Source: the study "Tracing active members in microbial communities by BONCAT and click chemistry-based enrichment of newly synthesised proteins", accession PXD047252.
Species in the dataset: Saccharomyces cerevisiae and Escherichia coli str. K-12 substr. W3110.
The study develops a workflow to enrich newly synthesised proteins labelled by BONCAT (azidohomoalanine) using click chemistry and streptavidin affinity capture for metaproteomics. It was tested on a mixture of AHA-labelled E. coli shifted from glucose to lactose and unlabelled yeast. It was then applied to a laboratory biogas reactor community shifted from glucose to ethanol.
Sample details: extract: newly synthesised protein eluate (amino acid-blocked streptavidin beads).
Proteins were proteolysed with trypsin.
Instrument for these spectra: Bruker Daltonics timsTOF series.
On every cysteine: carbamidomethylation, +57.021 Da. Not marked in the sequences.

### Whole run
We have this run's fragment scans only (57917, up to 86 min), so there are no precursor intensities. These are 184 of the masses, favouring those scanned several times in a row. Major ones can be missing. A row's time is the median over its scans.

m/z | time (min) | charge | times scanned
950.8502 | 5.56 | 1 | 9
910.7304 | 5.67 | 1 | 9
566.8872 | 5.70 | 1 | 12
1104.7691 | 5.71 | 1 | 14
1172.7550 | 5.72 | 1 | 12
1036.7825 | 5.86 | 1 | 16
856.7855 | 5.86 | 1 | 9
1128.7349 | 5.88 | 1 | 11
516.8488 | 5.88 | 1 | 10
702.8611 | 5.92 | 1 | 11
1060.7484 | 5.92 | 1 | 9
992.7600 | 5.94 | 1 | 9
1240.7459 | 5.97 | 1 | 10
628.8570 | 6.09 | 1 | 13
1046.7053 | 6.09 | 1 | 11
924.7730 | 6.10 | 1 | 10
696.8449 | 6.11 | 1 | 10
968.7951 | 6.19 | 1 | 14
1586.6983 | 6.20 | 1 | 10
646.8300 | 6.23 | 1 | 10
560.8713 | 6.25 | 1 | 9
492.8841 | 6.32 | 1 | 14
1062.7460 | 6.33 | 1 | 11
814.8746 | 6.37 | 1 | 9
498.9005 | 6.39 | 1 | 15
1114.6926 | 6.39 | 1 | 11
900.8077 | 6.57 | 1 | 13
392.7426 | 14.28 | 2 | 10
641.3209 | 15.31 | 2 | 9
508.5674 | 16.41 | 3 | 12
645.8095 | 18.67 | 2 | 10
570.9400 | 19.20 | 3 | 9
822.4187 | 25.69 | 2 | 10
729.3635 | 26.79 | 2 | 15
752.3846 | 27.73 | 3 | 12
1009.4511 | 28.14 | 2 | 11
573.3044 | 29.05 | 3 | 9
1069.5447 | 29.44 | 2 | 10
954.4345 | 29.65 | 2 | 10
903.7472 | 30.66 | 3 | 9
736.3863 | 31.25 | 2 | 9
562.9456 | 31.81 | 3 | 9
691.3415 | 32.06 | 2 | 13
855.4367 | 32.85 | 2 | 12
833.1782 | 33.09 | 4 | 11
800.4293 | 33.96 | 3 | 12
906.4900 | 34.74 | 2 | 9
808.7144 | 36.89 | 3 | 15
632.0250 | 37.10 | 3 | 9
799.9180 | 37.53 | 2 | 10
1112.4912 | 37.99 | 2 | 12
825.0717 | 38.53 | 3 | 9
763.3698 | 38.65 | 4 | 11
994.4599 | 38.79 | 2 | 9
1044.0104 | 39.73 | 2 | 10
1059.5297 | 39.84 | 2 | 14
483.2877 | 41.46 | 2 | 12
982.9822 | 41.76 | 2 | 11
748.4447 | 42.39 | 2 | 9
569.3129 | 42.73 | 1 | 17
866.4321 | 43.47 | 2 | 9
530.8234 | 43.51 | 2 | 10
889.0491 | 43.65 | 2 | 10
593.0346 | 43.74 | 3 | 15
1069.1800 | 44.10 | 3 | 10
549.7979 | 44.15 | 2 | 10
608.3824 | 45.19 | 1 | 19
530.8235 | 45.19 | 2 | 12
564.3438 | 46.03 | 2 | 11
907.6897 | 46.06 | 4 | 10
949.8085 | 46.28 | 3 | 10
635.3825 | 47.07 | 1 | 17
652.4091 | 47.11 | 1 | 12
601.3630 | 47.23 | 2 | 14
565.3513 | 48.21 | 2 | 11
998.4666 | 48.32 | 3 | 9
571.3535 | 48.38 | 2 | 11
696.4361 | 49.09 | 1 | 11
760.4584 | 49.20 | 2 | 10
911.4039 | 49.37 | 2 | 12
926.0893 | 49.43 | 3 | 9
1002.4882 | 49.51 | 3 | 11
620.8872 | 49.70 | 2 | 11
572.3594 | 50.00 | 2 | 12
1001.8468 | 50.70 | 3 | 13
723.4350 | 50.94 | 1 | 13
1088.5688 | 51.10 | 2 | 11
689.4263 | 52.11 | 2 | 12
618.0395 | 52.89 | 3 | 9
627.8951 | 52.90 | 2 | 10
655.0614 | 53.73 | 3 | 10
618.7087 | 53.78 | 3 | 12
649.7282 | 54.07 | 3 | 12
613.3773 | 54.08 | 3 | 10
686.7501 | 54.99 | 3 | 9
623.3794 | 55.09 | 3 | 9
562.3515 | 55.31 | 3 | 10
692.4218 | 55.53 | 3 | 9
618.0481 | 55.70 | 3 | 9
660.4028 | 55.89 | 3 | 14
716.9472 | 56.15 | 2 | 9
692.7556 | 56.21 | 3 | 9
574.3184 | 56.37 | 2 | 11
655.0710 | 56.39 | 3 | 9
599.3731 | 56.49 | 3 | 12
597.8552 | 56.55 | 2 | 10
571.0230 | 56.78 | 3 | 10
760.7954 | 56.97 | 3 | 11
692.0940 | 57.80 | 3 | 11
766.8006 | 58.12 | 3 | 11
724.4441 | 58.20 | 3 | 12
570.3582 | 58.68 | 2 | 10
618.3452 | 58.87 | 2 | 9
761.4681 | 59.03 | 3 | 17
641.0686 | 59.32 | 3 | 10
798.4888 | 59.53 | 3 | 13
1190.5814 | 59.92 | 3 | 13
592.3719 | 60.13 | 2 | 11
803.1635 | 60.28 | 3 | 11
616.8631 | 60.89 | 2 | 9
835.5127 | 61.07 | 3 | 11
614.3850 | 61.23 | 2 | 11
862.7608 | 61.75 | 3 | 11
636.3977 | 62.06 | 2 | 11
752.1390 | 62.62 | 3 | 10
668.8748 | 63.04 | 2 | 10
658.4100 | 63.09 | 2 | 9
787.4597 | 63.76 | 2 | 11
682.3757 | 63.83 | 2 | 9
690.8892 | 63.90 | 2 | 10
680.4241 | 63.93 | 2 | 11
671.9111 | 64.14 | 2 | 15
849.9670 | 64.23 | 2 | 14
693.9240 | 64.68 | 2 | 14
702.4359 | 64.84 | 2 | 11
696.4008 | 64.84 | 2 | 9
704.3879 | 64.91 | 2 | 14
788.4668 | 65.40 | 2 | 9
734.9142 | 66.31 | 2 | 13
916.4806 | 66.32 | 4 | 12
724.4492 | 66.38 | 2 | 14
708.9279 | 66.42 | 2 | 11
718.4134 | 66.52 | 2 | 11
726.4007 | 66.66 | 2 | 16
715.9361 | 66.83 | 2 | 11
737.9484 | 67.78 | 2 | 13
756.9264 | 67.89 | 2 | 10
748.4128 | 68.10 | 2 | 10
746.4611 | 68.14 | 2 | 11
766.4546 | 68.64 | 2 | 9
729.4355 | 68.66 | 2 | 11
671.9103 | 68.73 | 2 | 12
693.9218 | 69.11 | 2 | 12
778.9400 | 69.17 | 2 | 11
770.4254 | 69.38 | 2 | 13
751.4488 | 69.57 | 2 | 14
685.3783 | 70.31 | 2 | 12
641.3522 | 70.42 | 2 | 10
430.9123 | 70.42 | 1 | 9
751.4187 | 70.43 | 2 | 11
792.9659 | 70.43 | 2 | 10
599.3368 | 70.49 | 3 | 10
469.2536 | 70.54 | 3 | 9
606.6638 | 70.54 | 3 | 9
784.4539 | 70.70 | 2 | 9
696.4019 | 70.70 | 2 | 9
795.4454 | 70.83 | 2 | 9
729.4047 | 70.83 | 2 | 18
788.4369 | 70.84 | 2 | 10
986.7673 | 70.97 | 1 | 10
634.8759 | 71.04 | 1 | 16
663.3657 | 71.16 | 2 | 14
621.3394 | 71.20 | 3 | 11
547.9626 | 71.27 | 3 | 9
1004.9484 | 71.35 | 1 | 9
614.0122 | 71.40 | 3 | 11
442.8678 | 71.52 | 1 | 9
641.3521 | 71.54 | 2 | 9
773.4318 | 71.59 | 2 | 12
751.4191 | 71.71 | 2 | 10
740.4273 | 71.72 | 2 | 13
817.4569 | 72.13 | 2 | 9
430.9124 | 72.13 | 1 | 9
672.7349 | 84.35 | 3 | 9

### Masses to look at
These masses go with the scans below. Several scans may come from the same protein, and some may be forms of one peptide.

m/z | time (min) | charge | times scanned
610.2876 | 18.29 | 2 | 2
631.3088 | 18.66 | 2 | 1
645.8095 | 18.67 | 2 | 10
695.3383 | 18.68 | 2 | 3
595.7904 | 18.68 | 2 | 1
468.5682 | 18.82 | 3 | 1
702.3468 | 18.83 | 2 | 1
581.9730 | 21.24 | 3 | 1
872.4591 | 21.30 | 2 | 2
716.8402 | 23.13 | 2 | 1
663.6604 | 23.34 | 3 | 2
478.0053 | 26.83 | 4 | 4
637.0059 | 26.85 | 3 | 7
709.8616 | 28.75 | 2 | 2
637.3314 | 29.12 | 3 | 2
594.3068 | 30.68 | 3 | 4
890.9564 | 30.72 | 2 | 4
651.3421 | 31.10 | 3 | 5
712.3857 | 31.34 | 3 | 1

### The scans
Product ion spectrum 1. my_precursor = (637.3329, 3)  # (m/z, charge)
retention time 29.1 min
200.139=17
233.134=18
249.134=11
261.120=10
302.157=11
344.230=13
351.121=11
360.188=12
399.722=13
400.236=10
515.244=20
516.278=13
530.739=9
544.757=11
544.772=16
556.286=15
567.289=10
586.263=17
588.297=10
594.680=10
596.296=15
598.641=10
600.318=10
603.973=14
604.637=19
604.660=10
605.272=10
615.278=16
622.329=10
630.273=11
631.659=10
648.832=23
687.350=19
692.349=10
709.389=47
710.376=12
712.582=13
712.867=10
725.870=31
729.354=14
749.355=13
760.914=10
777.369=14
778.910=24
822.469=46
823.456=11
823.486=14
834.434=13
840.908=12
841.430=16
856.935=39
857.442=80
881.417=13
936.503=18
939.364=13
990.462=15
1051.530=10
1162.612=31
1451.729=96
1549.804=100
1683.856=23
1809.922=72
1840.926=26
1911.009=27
Match: VPYVGVDKDNLAEFSKK isolated at M+1 (0.15); VPYVGVDKDN(+0.98)LAEFSKK (0.10)
Either deamidation, or the instrument picked a heavier isotope.
Protein: D-galactose/methyl-galactoside binding periplasmic protein MglB (mglB, P0AEE5), if the peptide is right
Identified fragments for the leading candidate: y3-H2O (344.230), b3 (360.188), b5 (516.278), y6-NH3 (692.349), y6 (709.389), y13^2 (725.870), y7 (822.469), b8-NH3 (841.430), y15^2 (856.935), y15^2 13C (857.442), y8 (936.503), y9 (1051.530), y10-NH3 (1162.612), y14 (1549.804), y16 (1809.922)

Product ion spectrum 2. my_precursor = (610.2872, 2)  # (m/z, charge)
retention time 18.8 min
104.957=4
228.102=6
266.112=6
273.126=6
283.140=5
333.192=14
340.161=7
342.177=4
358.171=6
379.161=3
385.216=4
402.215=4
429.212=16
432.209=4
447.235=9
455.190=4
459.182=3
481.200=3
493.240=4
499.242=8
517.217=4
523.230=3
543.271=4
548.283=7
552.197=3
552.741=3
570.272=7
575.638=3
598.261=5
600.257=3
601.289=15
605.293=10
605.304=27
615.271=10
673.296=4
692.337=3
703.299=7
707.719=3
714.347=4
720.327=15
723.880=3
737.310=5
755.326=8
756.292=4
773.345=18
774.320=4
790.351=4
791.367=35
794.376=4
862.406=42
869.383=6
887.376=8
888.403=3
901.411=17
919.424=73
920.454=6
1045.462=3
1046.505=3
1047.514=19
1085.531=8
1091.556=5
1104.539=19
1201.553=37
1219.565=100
Match: DGKGAADGTNWK (0.99)
Protein: D-galactose/methyl-galactoside binding periplasmic protein MglB (mglB, P0AEE5)
Identified fragments: b3-H2O (283.140), y2 (333.192), b4-H2O (340.161), b4 (358.171), b5 (429.212), y3 (447.235), y4 (548.283), parent-H2O^2 (601.289), y5 (605.304), b7 (615.271), y6-NH3 (703.299), y6 (720.327), b9-H2O (755.326), b9 (773.345), y7 (791.367), y8 (862.406), b10-H2O (869.383), b10 (887.376), y9-H2O (901.411), y9 (919.424), y10 (1047.514), y11 (1104.539), parent (1219.565)

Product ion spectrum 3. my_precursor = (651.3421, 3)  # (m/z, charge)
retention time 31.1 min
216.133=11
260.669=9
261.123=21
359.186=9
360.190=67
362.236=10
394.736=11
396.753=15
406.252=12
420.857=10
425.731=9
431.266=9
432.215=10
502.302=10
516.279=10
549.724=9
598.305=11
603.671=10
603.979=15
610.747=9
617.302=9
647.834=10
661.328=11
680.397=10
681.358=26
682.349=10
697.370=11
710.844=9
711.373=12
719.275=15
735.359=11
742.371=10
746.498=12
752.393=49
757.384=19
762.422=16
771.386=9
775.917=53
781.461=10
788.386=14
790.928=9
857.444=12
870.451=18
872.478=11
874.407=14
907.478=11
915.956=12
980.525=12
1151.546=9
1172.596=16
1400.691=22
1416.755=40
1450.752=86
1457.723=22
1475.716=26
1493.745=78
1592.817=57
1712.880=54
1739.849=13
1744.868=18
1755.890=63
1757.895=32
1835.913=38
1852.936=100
Match: VPYVGVDKDNLAEFSK(+43.01)K (0.65)
Protein: D-galactose/methyl-galactoside binding periplasmic protein MglB (mglB, P0AEE5), if the peptide is right
Identified fragments: b3 (360.190), b5 (516.279), y5 (681.358), y6-NH3 (735.359), y6 (752.393), b13 (1400.691), y13 (1493.745), y14 (1592.817), y15 (1755.890), y16-NH3 (1835.913), y16 (1852.936)

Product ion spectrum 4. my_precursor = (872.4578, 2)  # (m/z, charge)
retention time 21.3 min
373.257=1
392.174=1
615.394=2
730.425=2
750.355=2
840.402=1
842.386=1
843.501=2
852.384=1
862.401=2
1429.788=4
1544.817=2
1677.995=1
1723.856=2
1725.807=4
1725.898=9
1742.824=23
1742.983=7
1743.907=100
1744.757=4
Match: GAADGTNWKIDNKVVR (0.90)
Protein: D-galactose/methyl-galactoside binding periplasmic protein MglB (mglB, P0AEE5)
Identified fragments: y3 (373.257), y5 (615.394), y6 (730.425), y7 (843.501), y12 (1429.788), y13 (1544.817), parent (1743.907)

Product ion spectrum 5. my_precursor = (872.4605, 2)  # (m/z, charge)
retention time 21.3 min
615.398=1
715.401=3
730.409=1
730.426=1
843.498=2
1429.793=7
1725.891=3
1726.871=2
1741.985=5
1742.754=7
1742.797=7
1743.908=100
Same precursor as scan 4 and at about the same time. Recurring here: scan 4's y5, y6, y7 and y12.
Match: GAADGTNWKIDNKVVR (0.90)
Protein: D-galactose/methyl-galactoside binding periplasmic protein MglB (mglB, P0AEE5)
Identified fragments: y5 (615.398), y12^2 (715.401), y6 (730.426), y7 (843.498), y12 (1429.793), parent (1743.908)

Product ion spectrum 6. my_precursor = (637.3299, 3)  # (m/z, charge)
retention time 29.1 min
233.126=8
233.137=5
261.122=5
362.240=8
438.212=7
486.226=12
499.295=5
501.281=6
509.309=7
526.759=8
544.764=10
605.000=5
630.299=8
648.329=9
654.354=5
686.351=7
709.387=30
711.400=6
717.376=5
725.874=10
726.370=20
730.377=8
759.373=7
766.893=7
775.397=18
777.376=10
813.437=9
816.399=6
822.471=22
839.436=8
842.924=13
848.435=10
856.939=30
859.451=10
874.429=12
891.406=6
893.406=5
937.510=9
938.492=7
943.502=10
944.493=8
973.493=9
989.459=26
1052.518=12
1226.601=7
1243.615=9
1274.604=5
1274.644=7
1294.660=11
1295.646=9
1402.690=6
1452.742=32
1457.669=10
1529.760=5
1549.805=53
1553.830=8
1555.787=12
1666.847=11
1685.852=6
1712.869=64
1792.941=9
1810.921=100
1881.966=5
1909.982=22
Match: VPYVGVDKDN(+0.98)LAEFSKK (0.99)
Protein: D-galactose/methyl-galactoside binding periplasmic protein MglB (mglB, P0AEE5)
Identified fragments: y3 (362.240), y4 (509.309), y9^2 (526.759), b10^2 (544.764), y11^2 (648.329), y6 (709.387), y13-H2O^2 (717.376), y13^2 (726.370), b7 (730.377), y14-H2O^2 (766.893), y7 (822.471), y15-H2O^2 (848.435), y8 (937.510), b9 (973.493), y9 (1052.518), y11 (1295.646), y16 (1810.921), parent (1909.982)

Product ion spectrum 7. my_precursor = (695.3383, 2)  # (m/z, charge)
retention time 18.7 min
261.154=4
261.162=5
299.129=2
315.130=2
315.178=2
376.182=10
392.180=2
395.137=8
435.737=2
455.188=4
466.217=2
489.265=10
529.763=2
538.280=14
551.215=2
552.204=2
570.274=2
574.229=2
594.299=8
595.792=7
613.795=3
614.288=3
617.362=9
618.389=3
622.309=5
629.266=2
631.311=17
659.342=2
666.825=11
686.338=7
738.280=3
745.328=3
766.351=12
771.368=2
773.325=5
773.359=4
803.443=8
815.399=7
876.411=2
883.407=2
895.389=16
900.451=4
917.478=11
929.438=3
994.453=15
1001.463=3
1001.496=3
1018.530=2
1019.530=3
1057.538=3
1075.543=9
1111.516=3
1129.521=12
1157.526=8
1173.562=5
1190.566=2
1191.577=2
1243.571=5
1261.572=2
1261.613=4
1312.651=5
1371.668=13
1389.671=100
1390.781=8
Relative to scan 4, the neutral mass is about 354.24 Da lighter. Shifted by that mass: scan 4's y5 to 261.154 (y2 here), y6 to 376.182 (y3 here), y7 to 489.265 (y4 here), y12 to 1075.543 (y9 here), y13 to 1190.566 (y10 here).
Match: GAADGTNWKIDNK (0.99)
Protein: D-galactose/methyl-galactoside binding periplasmic protein MglB (mglB, P0AEE5)
Identified fragments: y2 (261.154), b4 (315.130), y3 (376.182), b6-H2O (455.188), y4 (489.265), y9-NH3^2 (529.763), y9^2 (538.280), y10^2 (595.792), y5 (617.362), y11-H2O^2 (622.309), y11^2 (631.311), y12^2 (666.825), parent-H2O^2 (686.338), a8 (745.328), b8 (773.325), y6 (803.443), b9-H2O (883.407), y7-NH3 (900.451), y7 (917.478), y8-NH3 (1001.496), y8 (1018.530), y9-H2O (1057.538), y9 (1075.543), b11-H2O (1111.516), b11 (1129.521), y10-NH3 (1173.562), y10 (1190.566), y10 13C (1191.577), b12 (1243.571), y11 (1261.613), parent (1389.671)

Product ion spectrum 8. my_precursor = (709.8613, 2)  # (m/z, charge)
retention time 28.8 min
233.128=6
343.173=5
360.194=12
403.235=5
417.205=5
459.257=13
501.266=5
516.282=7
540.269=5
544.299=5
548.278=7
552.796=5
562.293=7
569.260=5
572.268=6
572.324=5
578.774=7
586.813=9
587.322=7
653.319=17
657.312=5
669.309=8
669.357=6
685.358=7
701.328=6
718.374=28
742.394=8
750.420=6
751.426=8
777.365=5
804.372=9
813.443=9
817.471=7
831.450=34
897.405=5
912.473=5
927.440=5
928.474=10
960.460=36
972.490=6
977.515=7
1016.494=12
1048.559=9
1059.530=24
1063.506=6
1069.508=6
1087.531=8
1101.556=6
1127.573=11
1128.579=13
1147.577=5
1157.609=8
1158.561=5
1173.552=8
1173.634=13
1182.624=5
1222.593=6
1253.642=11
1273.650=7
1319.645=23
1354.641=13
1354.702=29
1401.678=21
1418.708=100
Match: VPYVGVDKDNLAE (0.99)
Protein: D-galactose/methyl-galactoside binding periplasmic protein MglB (mglB, P0AEE5)
Identified fragments: b3 (360.194), b4 (459.257), b5 (516.282), y7 (804.372), y9 (960.460), y10 (1059.530), b10 (1087.531), b11-H2O (1182.624), y11 (1222.593), b12-H2O (1253.642), y12 (1319.645), parent (1418.708)

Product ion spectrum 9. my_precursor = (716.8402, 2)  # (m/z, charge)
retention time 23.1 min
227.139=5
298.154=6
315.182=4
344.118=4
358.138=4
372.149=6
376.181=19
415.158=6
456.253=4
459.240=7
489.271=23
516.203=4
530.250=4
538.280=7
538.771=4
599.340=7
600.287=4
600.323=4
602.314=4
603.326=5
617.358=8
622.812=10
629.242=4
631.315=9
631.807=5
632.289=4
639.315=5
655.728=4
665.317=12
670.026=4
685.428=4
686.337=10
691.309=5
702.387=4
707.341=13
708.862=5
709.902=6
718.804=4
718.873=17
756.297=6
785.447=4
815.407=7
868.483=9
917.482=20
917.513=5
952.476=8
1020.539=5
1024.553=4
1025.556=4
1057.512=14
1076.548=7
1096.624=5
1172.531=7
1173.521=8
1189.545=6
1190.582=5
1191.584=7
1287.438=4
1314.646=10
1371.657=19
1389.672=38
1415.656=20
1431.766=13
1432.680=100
Against scan 7, this peptide measures about 43.00 Da heavier. Shared peaks include scan 7's y3, y4, y5, y7, y9^2, y10 and y11^2. Moved by the same mass: scan 7's b4 to 358.138, b11 to 1172.531.
Match: (+43.01)-GAADGTNWKIDNK (0.80)
Protein: D-galactose/methyl-galactoside binding periplasmic protein MglB (mglB, P0AEE5), if the peptide is right
Identified fragments: b4 (358.138), y3 (376.181), b5 (415.158), y7^2 (459.240), y4 (489.271), b6 (516.203), y9^2 (538.280), y5-H2O (599.340), y5 (617.358), y11^2 (631.315), y7 (917.482), b10 (1057.512), b11 (1172.531), y10 (1190.582), y10 13C (1191.584), y12-H2O (1314.646), parent (1432.680)

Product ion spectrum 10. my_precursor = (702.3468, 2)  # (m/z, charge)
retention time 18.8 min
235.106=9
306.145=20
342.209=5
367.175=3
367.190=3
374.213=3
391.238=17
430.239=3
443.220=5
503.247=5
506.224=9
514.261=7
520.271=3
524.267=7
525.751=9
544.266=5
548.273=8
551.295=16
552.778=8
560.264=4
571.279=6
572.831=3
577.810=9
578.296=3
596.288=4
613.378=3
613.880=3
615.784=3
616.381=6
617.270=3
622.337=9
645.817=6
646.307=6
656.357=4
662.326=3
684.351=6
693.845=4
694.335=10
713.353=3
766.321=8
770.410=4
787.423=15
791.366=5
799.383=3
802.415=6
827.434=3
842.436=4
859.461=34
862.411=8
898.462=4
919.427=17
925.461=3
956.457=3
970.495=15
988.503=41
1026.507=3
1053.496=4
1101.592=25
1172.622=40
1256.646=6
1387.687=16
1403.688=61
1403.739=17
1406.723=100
Compared with scan 2, the neutral mass is about 184.12 Da heavier. The peaks in common include scan 2's y4, y7, y8 and y9. Shifted by that mass: scan 2's b7 to 799.383 (b9 here).
Match: LADGKGAADGTNWK (0.90)
Protein: D-galactose/methyl-galactoside binding periplasmic protein MglB (mglB, P0AEE5)
Identified fragments: y10^2 (524.267), y11-NH3^2 (544.266), y4 (548.273), y11^2 (552.778), y13^2 (645.817), parent-NH3^2 (693.845), y7 (791.366), b9 (799.383), y8 (862.411), y9 (919.427), b12-H2O (1053.496), parent (1403.688)

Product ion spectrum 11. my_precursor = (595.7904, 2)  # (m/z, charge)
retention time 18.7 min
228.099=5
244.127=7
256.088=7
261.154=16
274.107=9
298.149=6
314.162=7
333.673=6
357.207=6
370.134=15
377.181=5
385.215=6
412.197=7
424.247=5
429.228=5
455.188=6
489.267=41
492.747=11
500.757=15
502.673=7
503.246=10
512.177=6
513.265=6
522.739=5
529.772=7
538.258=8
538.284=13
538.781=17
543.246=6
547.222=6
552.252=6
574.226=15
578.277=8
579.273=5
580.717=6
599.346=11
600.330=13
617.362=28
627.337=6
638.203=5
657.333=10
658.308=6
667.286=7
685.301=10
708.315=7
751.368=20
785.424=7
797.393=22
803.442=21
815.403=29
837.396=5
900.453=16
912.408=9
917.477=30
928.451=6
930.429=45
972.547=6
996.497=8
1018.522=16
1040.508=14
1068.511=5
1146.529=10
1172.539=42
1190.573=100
Relative to scan 7, this peptide measures about 199.10 Da lighter. Shared peaks include that scan's y2, y4, y5, y6, y7, y8 and y9^2. Shifted by that mass: that scan's b8 to 574.226 (b5 here), b11 to 930.429 (b8 here).
Match: DGTNWKIDNK (0.99)
Protein: D-galactose/methyl-galactoside binding periplasmic protein MglB (mglB, P0AEE5)
Identified fragments: y2-NH3 (244.127), b3-H2O (256.088), y2 (261.154), b3 (274.107), b4-H2O (370.134), y4 (489.267), y8-H2O^2 (500.757), b9^2 (522.739), y9-NH3^2 (529.772), y9^2 (538.284), y9^2 13C (538.781), b5 (574.226), y5-H2O (599.346), y5-NH3 (600.330), y5 (617.362), b6-NH3 (685.301), y6-H2O (785.424), b7-H2O (797.393), y6 (803.442), b7 (815.403), y7-NH3 (900.453), b8-H2O (912.408), y7 (917.477), b8 (930.429), y8 (1018.522), parent (1190.573)

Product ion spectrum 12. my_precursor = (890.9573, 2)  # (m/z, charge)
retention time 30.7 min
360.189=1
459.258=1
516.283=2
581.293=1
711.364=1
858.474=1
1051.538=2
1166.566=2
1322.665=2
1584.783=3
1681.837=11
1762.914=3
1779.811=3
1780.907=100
Compared with scan 8, the neutral mass is about 362.19 Da heavier. The peaks in common include scan 8's b3, b4 and b5. Shifted by that mass: scan 8's y7 to 1166.566 (y10 here), y9 to 1322.665 (y12 here), y11 to 1584.783 (y14 here), y12 to 1681.837 (y15 here).
Match: VPYVGVDKDNLAEFSK (0.99)
Protein: D-galactose/methyl-galactoside binding periplasmic protein MglB (mglB, P0AEE5)
Identified fragments: b3 (360.189), b4 (459.258), b5 (516.283), y5 (581.293), y13^2 (711.364), b8 (858.474), y9 (1051.538), y10 (1166.566), y12 (1322.665), y14 (1584.783), y15 (1681.837), parent (1780.907)

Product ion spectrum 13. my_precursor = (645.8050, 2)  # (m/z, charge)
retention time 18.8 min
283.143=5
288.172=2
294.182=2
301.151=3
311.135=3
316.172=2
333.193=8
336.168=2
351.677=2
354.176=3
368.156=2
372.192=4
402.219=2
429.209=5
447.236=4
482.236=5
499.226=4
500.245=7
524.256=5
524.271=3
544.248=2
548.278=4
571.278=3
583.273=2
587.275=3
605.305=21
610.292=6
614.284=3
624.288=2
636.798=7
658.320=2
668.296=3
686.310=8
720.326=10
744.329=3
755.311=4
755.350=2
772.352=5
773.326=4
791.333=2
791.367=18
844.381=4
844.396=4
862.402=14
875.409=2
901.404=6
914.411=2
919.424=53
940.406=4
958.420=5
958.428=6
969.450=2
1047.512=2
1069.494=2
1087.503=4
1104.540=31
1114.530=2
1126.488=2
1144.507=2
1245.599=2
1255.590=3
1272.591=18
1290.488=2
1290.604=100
Relative to scan 2, the neutral mass is about 71.04 Da heavier. Shared peaks include scan 2's y4, y5, y6, y7, y8, y9, y10 and y11. Moved by the same mass: scan 2's b4 to 429.209 (b5 here), b5 to 500.245 (b6 here), b7 to 686.310 (b8 here), b9 to 844.381 (b10 here), b10 to 958.420 (b11 here).
Match: ADGKGAADGTNWK (0.99)
Protein: D-galactose/methyl-galactoside binding periplasmic protein MglB (mglB, P0AEE5)
Identified fragments: internal DGK (301.151), y2-NH3 (316.172), y2 (333.193), b4-H2O (354.176), b4 (372.192), b5 (429.209), y3 (447.236), b6-H2O (482.236), b6 (500.245), y10^2 (524.271), y4 (548.278), b7 (571.278), y5 (605.305), y12^2 (610.292), parent-H2O^2 (636.798), a8 (658.320), b8-H2O (668.296), b8 (686.310), y6 (720.326), y7 (791.367), b10 (844.381), y8-H2O (844.396), y8 (862.402), y9-H2O (901.404), y9 (919.424), b11-H2O (940.406), b11 (958.420), y10 (1047.512), y11-NH3 (1087.503), y11 (1104.540), b12-H2O (1126.488), b12 (1144.507), parent (1290.604)

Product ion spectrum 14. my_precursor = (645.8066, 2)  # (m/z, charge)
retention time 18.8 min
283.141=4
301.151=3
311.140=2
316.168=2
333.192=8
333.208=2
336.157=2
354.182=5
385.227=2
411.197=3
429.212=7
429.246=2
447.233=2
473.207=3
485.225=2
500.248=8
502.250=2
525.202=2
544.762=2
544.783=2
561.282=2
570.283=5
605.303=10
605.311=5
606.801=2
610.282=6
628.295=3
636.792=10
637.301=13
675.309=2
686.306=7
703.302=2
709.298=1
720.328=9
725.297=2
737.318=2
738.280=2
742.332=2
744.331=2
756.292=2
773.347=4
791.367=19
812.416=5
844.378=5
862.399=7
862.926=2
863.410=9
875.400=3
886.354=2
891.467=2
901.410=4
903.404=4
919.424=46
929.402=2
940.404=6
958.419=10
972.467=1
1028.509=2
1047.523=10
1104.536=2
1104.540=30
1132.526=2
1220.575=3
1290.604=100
Same precursor as scan 13 and at about the same time. The peaks in common include scan 13's y5, y6, y7, y8, y9, y10, y11 and y12^2.
Match: ADGKGAADGTNWK (0.99)
Protein: D-galactose/methyl-galactoside binding periplasmic protein MglB (mglB, P0AEE5)
Identified fragments: internal DGK (301.151), y2-NH3 (316.168), y2 (333.192), b4-H2O (354.182), b5-H2O (411.197), b5 (429.212), y3 (447.233), b6 (500.248), y5 (605.303), y12^2 (610.282), parent-H2O^2 (636.792), parent-NH3^2 (637.301), b8 (686.306), y6-NH3 (703.302), y6 (720.328), y7-H2O (773.347), y7 (791.367), b10 (844.378), y8 (862.399), y9-H2O (901.410), y9 (919.424), b11-H2O (940.404), b11 (958.419), y10 (1047.523), y11 (1104.540), parent (1290.604)

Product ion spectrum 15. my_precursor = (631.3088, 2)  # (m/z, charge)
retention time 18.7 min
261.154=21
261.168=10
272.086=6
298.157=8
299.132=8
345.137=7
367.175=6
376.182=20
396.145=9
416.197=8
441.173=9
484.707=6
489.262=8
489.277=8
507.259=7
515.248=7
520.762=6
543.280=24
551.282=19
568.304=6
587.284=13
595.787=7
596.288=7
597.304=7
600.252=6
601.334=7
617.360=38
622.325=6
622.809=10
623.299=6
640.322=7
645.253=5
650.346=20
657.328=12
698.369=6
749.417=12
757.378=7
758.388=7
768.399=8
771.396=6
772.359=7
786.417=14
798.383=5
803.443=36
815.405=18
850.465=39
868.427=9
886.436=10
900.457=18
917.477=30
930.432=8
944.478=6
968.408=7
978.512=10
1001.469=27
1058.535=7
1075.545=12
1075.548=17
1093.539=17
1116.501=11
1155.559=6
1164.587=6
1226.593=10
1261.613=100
Compared with scan 11, this peptide measures about 71.04 Da heavier. Shared peaks include that scan's y2, y4, y5, y6 and y7. Moved by the same mass: that scan's b3 to 345.137 (b4 here), b5 to 645.253 (b6 here), b7 to 886.436 (b8 here), b8 to 1001.469 (b9 here).
Match: ADGTNWKIDNK (0.99)
Protein: D-galactose/methyl-galactoside binding periplasmic protein MglB (mglB, P0AEE5)
Identified fragments: y2 (261.154), b4 (345.137), y3 (376.182), b5-H2O (441.173), y4 (489.262), y10-NH3^2 (587.284), y10^2 (595.787), y10^2 13C (596.288), y5 (617.360), parent-NH3^2 (622.809), b6 (645.253), y6-NH3 (786.417), y6 (803.443), b8-H2O (868.427), b8 (886.436), y7-NH3 (900.457), y7 (917.477), b9 (1001.469), y9-NH3 (1058.535), y9 (1075.548), parent (1261.613)

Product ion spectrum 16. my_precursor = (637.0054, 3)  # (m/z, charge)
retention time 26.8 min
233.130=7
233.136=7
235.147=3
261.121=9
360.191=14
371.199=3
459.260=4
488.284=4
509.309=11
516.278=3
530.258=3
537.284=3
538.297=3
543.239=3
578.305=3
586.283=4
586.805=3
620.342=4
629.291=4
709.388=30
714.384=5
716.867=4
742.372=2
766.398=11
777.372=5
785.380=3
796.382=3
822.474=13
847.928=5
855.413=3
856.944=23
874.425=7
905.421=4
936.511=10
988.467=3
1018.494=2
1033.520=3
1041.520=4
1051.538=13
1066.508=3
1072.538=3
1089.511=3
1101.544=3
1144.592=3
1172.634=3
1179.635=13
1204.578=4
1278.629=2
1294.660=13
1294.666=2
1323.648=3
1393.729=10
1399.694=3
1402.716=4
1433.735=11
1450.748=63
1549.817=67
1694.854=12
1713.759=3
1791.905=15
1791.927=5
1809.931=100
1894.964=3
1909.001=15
Against scan 6, the neutral mass is about 0.97 Da lighter. Shared peaks include scan 6's y4, y6 and y7. Shifted by that mass: scan 6's y9 to 1051.538, y11 to 1294.666, y16 to 1809.931.
Match: VPYVGVDKDNLAEFSKK (0.99)
Protein: D-galactose/methyl-galactoside binding periplasmic protein MglB (mglB, P0AEE5)
Identified fragments: internal PY-CO (233.130), internal PY (261.121), b3 (360.191), b4 (459.260), a5 (488.284), y4 (509.309), b5 (516.278), y5-H2O (620.342), y6 (709.388), y13-H2O^2 (716.867), y7 (822.474), y15^2 (856.944), y8 (936.511), y9-H2O (1033.520), y9 (1051.538), y10 (1179.635), y11 (1294.666), y12 (1393.729), y13-NH3 (1433.735), y13 (1450.748), y14 (1549.817), y15-H2O (1694.854), y16-H2O (1791.927), y16 (1809.931), parent (1909.001)

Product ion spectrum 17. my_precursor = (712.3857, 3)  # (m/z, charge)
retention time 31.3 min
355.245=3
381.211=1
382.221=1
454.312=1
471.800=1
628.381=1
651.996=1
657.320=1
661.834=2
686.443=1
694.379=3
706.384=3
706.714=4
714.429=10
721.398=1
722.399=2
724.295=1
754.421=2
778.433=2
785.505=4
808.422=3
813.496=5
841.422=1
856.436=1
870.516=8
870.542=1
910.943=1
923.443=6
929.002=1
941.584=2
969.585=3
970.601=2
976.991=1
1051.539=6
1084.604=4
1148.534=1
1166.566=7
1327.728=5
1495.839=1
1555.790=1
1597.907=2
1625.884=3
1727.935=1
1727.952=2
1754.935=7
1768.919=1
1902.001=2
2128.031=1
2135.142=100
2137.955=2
Against scan 12, the neutral mass is about 354.24 Da heavier. Shared peaks include scan 12's y9 and y10. Moved by the same mass: that scan's b3 to 714.429 (b6 here), b4 to 813.496 (b7 here), b5 to 870.516 (b8 here).
Match: VVRVPYVGVDKDNLAEFSK (0.99)
Protein: D-galactose/methyl-galactoside binding periplasmic protein MglB (mglB, P0AEE5)
Identified fragments: b3 (355.245), y3 (381.211), b4 (454.312), y12^2 (661.834), y6 (694.379), parent-H2O^3 (706.384), parent-NH3^3 (706.714), b6 (714.429), b13^2 (721.398), a7 (785.505), y7 (808.422), b7 (813.496), y15^2 (841.422), b8 (870.516), y8 (923.443), a9 (941.584), b9 (969.585), y9 (1051.539), b10 (1084.604), y10 (1166.566), b12 (1327.728), a15 (1597.907), b15 (1625.884), b16 (1754.935), b17 (1902.001), parent (2135.142)

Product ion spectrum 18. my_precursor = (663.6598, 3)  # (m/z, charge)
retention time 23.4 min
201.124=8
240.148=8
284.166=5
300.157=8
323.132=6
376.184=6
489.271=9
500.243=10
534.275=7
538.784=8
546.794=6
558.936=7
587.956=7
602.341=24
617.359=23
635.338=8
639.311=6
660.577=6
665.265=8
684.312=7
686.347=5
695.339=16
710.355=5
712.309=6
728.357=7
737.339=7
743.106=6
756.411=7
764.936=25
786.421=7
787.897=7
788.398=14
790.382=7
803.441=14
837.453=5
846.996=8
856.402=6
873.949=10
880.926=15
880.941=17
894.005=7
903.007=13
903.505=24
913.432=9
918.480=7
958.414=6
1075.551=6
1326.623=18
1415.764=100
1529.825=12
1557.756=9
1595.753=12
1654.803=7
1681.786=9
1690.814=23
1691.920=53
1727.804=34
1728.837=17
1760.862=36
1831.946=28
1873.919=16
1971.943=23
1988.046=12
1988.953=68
Against scan 7, this peptide measures about 599.30 Da heavier. Shared peaks include scan 7's y3, y4, y5, y6 and y9. Shifted by that mass: scan 7's b11 to 1728.837 (b17 here).
Match: N(+0.98)LADGKGAADGTNWKIDNK (0.98)
Protein: D-galactose/methyl-galactoside binding periplasmic protein MglB (mglB, P0AEE5)
Identified fragments: a2 (201.124), b3 (300.157), y3 (376.184), y4 (489.271), y5 (617.359), b7-H2O (639.311), y13-H2O^2 (686.347), y13^2 (695.339), b8-H2O (710.355), b8 (728.357), y6-NH3 (786.421), y15^2 (787.897), y6 (803.441), b17-NH3^2 (856.402), y17^2 (880.926), b18-NH3^2 (913.432), y9 (1075.551), y15-NH3 (1557.756), b16-H2O (1595.753), b17 (1728.837), y17 (1760.862), y18 (1873.919), parent (1988.953)

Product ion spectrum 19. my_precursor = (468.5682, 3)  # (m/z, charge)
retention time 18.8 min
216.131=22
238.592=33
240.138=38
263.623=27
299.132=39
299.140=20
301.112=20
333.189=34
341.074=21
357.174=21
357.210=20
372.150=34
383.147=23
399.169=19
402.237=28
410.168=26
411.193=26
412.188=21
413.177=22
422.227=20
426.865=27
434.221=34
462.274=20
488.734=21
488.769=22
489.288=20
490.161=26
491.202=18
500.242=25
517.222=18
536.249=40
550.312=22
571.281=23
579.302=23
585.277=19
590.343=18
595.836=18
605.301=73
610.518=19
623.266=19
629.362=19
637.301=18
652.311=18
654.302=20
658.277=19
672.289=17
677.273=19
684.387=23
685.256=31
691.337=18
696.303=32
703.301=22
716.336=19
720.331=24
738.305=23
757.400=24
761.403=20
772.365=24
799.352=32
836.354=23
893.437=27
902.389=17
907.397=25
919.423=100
Relative to scan 14, the neutral mass is about 113.08 Da heavier. Shared peaks include scan 14's y2, y5, y6 and y9.
Match: LADGKGAADGTNWK (0.55)
Protein: D-galactose/methyl-galactoside binding periplasmic protein MglB (mglB, P0AEE5), if the peptide is right
Identified fragments: y2 (333.189), b4 (357.174), b12^2 (536.249), y5 (605.301), y13-NH3^2 (637.301), y6-NH3 (703.301), y6 (720.331), y9-NH3 (902.389), y9 (919.423)

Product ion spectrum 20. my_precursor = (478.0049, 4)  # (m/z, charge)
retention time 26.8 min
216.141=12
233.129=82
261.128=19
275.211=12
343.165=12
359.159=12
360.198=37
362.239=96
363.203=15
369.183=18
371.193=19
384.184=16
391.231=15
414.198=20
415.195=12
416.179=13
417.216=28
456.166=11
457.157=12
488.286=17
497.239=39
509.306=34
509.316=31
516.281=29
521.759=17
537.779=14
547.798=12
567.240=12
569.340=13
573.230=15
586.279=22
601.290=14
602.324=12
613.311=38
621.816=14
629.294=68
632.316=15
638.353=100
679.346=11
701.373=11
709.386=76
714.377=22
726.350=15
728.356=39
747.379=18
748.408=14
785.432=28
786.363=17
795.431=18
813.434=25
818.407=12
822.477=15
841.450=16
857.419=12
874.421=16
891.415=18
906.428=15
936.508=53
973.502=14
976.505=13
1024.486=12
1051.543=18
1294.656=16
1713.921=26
The same neutral mass as scan 16, at another charge and at about the same time. Shared peaks include that scan's b3, b5, y4, y6, y7, y8, y9 and y11.
Match: VPYVGVDKDNLAEFSKK (0.99)
Protein: D-galactose/methyl-galactoside binding periplasmic protein MglB (mglB, P0AEE5)
Identified fragments: y2 (275.211), internal DKD (359.159), b3 (360.198), y3 (362.239), internal FSK (363.203), internal VGVD (371.193), internal DNLA (414.198), internal PYVG (417.216), a5 (488.286), y4 (509.306), b5 (516.281), y5 (638.353), y6 (709.386), y7 (822.477), b8-NH3 (841.450), y8 (936.508), b9 (973.502), y9 (1051.543), y11 (1294.656)

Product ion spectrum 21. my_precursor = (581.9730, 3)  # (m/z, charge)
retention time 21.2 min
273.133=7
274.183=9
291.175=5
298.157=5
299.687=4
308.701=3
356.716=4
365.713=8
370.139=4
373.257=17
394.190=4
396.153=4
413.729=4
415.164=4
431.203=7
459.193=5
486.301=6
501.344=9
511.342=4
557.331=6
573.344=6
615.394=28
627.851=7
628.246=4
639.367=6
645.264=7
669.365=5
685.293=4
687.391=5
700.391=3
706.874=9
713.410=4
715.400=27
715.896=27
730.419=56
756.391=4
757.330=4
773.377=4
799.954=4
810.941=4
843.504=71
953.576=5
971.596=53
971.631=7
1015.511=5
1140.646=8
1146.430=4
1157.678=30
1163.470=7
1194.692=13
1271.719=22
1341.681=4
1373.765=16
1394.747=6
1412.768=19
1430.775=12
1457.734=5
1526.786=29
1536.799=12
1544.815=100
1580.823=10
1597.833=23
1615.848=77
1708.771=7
Same neutral mass as scan 4, at another charge and at about the same time. The peaks in common include scan 4's y3, y5, y6, y7 and y13.
Match: GAADGTNWKIDNKVVR (0.99)
Protein: D-galactose/methyl-galactoside binding periplasmic protein MglB (mglB, P0AEE5)
Identified fragments: y2 (274.183), y5-NH3^2 (299.687), y6^2 (365.713), y3 (373.257), y8^2 (486.301), y4 (501.344), y5 (615.394), y10-NH3^2 (627.851), y12-NH3^2 (706.874), y12^2 (715.400), y12^2 13C (715.896), y6 (730.419), y7 (843.504), y8-H2O (953.576), y8 (971.596), y9-NH3 (1140.646), y9 (1157.678), y10 (1271.719), y12-NH3 (1412.768), y13-H2O (1526.786), y13 (1544.815), y14-H2O (1597.833), y14 (1615.848)

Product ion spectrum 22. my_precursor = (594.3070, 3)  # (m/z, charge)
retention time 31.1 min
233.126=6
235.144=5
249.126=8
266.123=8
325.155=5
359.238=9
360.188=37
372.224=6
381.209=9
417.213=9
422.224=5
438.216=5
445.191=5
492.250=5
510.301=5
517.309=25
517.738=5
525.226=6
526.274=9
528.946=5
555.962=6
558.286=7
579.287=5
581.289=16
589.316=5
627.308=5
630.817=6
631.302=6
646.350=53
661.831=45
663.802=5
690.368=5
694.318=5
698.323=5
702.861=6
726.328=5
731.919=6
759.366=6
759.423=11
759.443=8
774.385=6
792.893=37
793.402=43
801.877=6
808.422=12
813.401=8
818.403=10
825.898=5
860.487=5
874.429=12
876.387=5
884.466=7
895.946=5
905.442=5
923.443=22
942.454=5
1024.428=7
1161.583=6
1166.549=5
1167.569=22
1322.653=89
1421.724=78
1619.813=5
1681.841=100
The same neutral mass as scan 12, in a different charge state and at about the same time. Shared peaks include that scan's b3, y5, y10, y12 and y15.
Match: VPYVGVDKDNLAEFSK (0.99)
Protein: D-galactose/methyl-galactoside binding periplasmic protein MglB (mglB, P0AEE5)
Identified fragments: b3 (360.188), y3 (381.209), internal PYVG (417.213), y4-H2O (492.250), y9^2 (526.274), y5 (581.289), internal PYVGVD (631.302), y12^2 (661.831), y13-NH3^2 (702.861), b14^2 (774.385), y14^2 (792.893), y7 (808.422), y8-H2O (905.442), y8 (923.443), y10 (1166.549), y12 (1322.653), y13 (1421.724), y15 (1681.841)

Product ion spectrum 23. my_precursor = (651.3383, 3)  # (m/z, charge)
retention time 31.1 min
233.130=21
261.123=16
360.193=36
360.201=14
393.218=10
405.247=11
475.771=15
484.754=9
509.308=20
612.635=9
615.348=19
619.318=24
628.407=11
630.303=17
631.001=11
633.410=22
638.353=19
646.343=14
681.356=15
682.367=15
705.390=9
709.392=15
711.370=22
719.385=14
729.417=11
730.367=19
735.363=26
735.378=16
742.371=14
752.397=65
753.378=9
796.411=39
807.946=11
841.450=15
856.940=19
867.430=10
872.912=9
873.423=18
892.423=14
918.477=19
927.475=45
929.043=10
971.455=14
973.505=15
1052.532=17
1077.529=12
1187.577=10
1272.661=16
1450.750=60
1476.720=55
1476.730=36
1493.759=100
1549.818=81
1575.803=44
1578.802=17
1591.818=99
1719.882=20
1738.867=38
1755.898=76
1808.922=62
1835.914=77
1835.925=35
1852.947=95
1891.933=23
Against scan 16, the neutral mass is about 43.00 Da heavier. Recurring here: that scan's b3. Moved by the same mass: scan 16's y6 to 752.397, y13 to 1493.759, y16 to 1852.947.
Match: VPYVGVDKDNLAEFSK(+43.01)K (0.75)
Protein: D-galactose/methyl-galactoside binding periplasmic protein MglB (mglB, P0AEE5), if the peptide is right
Identified fragments: internal PY-CO (233.130), internal PY (261.123), b3 (360.193), y3 (405.247), b6 (615.348), y5 (681.356), y6-NH3 (735.363), y6 (752.397), b8-NH3 (841.450), y16-NH3^2 (918.477), b9 (973.505), y9-NH3 (1077.529), y13-NH3 (1476.730), y13 (1493.759), y14-NH3 (1575.803), y15-NH3 (1738.867), y15 (1755.898), y16-NH3 (1835.914), y16 (1852.947)

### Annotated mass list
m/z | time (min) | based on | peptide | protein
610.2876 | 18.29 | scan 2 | DGKGAADGTNWK | mglB
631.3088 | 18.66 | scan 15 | ADGTNWKIDNK | mglB
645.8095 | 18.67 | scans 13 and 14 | ADGKGAADGTNWK | mglB
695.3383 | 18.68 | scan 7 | GAADGTNWKIDNK | mglB
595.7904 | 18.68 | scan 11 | DGTNWKIDNK | mglB
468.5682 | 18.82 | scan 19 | LADGKGAADGTNWK (uncertain) | mglB, if the peptide is right
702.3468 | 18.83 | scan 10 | LADGKGAADGTNWK | mglB
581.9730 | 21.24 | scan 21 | GAADGTNWKIDNKVVR | mglB
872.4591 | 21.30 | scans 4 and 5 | GAADGTNWKIDNKVVR | mglB
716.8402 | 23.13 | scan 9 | (+43.01)-GAADGTNWKIDNK (uncertain) | mglB, if the peptide is right
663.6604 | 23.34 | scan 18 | N(+0.98)LADGKGAADGTNWKIDNK | mglB
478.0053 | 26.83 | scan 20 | VPYVGVDKDNLAEFSKK | mglB
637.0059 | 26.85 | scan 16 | VPYVGVDKDNLAEFSKK | mglB
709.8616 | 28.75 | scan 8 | VPYVGVDKDNLAE | mglB
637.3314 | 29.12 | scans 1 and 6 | VPYVGVDKDN(+0.98)LAEFSKK | mglB
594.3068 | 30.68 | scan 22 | VPYVGVDKDNLAEFSK | mglB
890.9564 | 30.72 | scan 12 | VPYVGVDKDNLAEFSK | mglB
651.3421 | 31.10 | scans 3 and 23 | VPYVGVDKDNLAEFSK(+43.01)K (uncertain) | mglB, if the peptide is right
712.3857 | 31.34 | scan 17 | VVRVPYVGVDKDNLAEFSK | mglB

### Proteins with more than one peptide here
- Scans 2, 4, 5, 6, 7, 8, 10, 11, 12, 13, 14, 15, 16, 17, 18, 20, 21 and 22: 12 peptides of D-galactose/methyl-galactoside binding periplasmic protein MglB (mglB, P0AEE5). These scans cover residues 294-332 of its 332 residues. Scans 1, 3, 9, 19 and 23 may belong here too.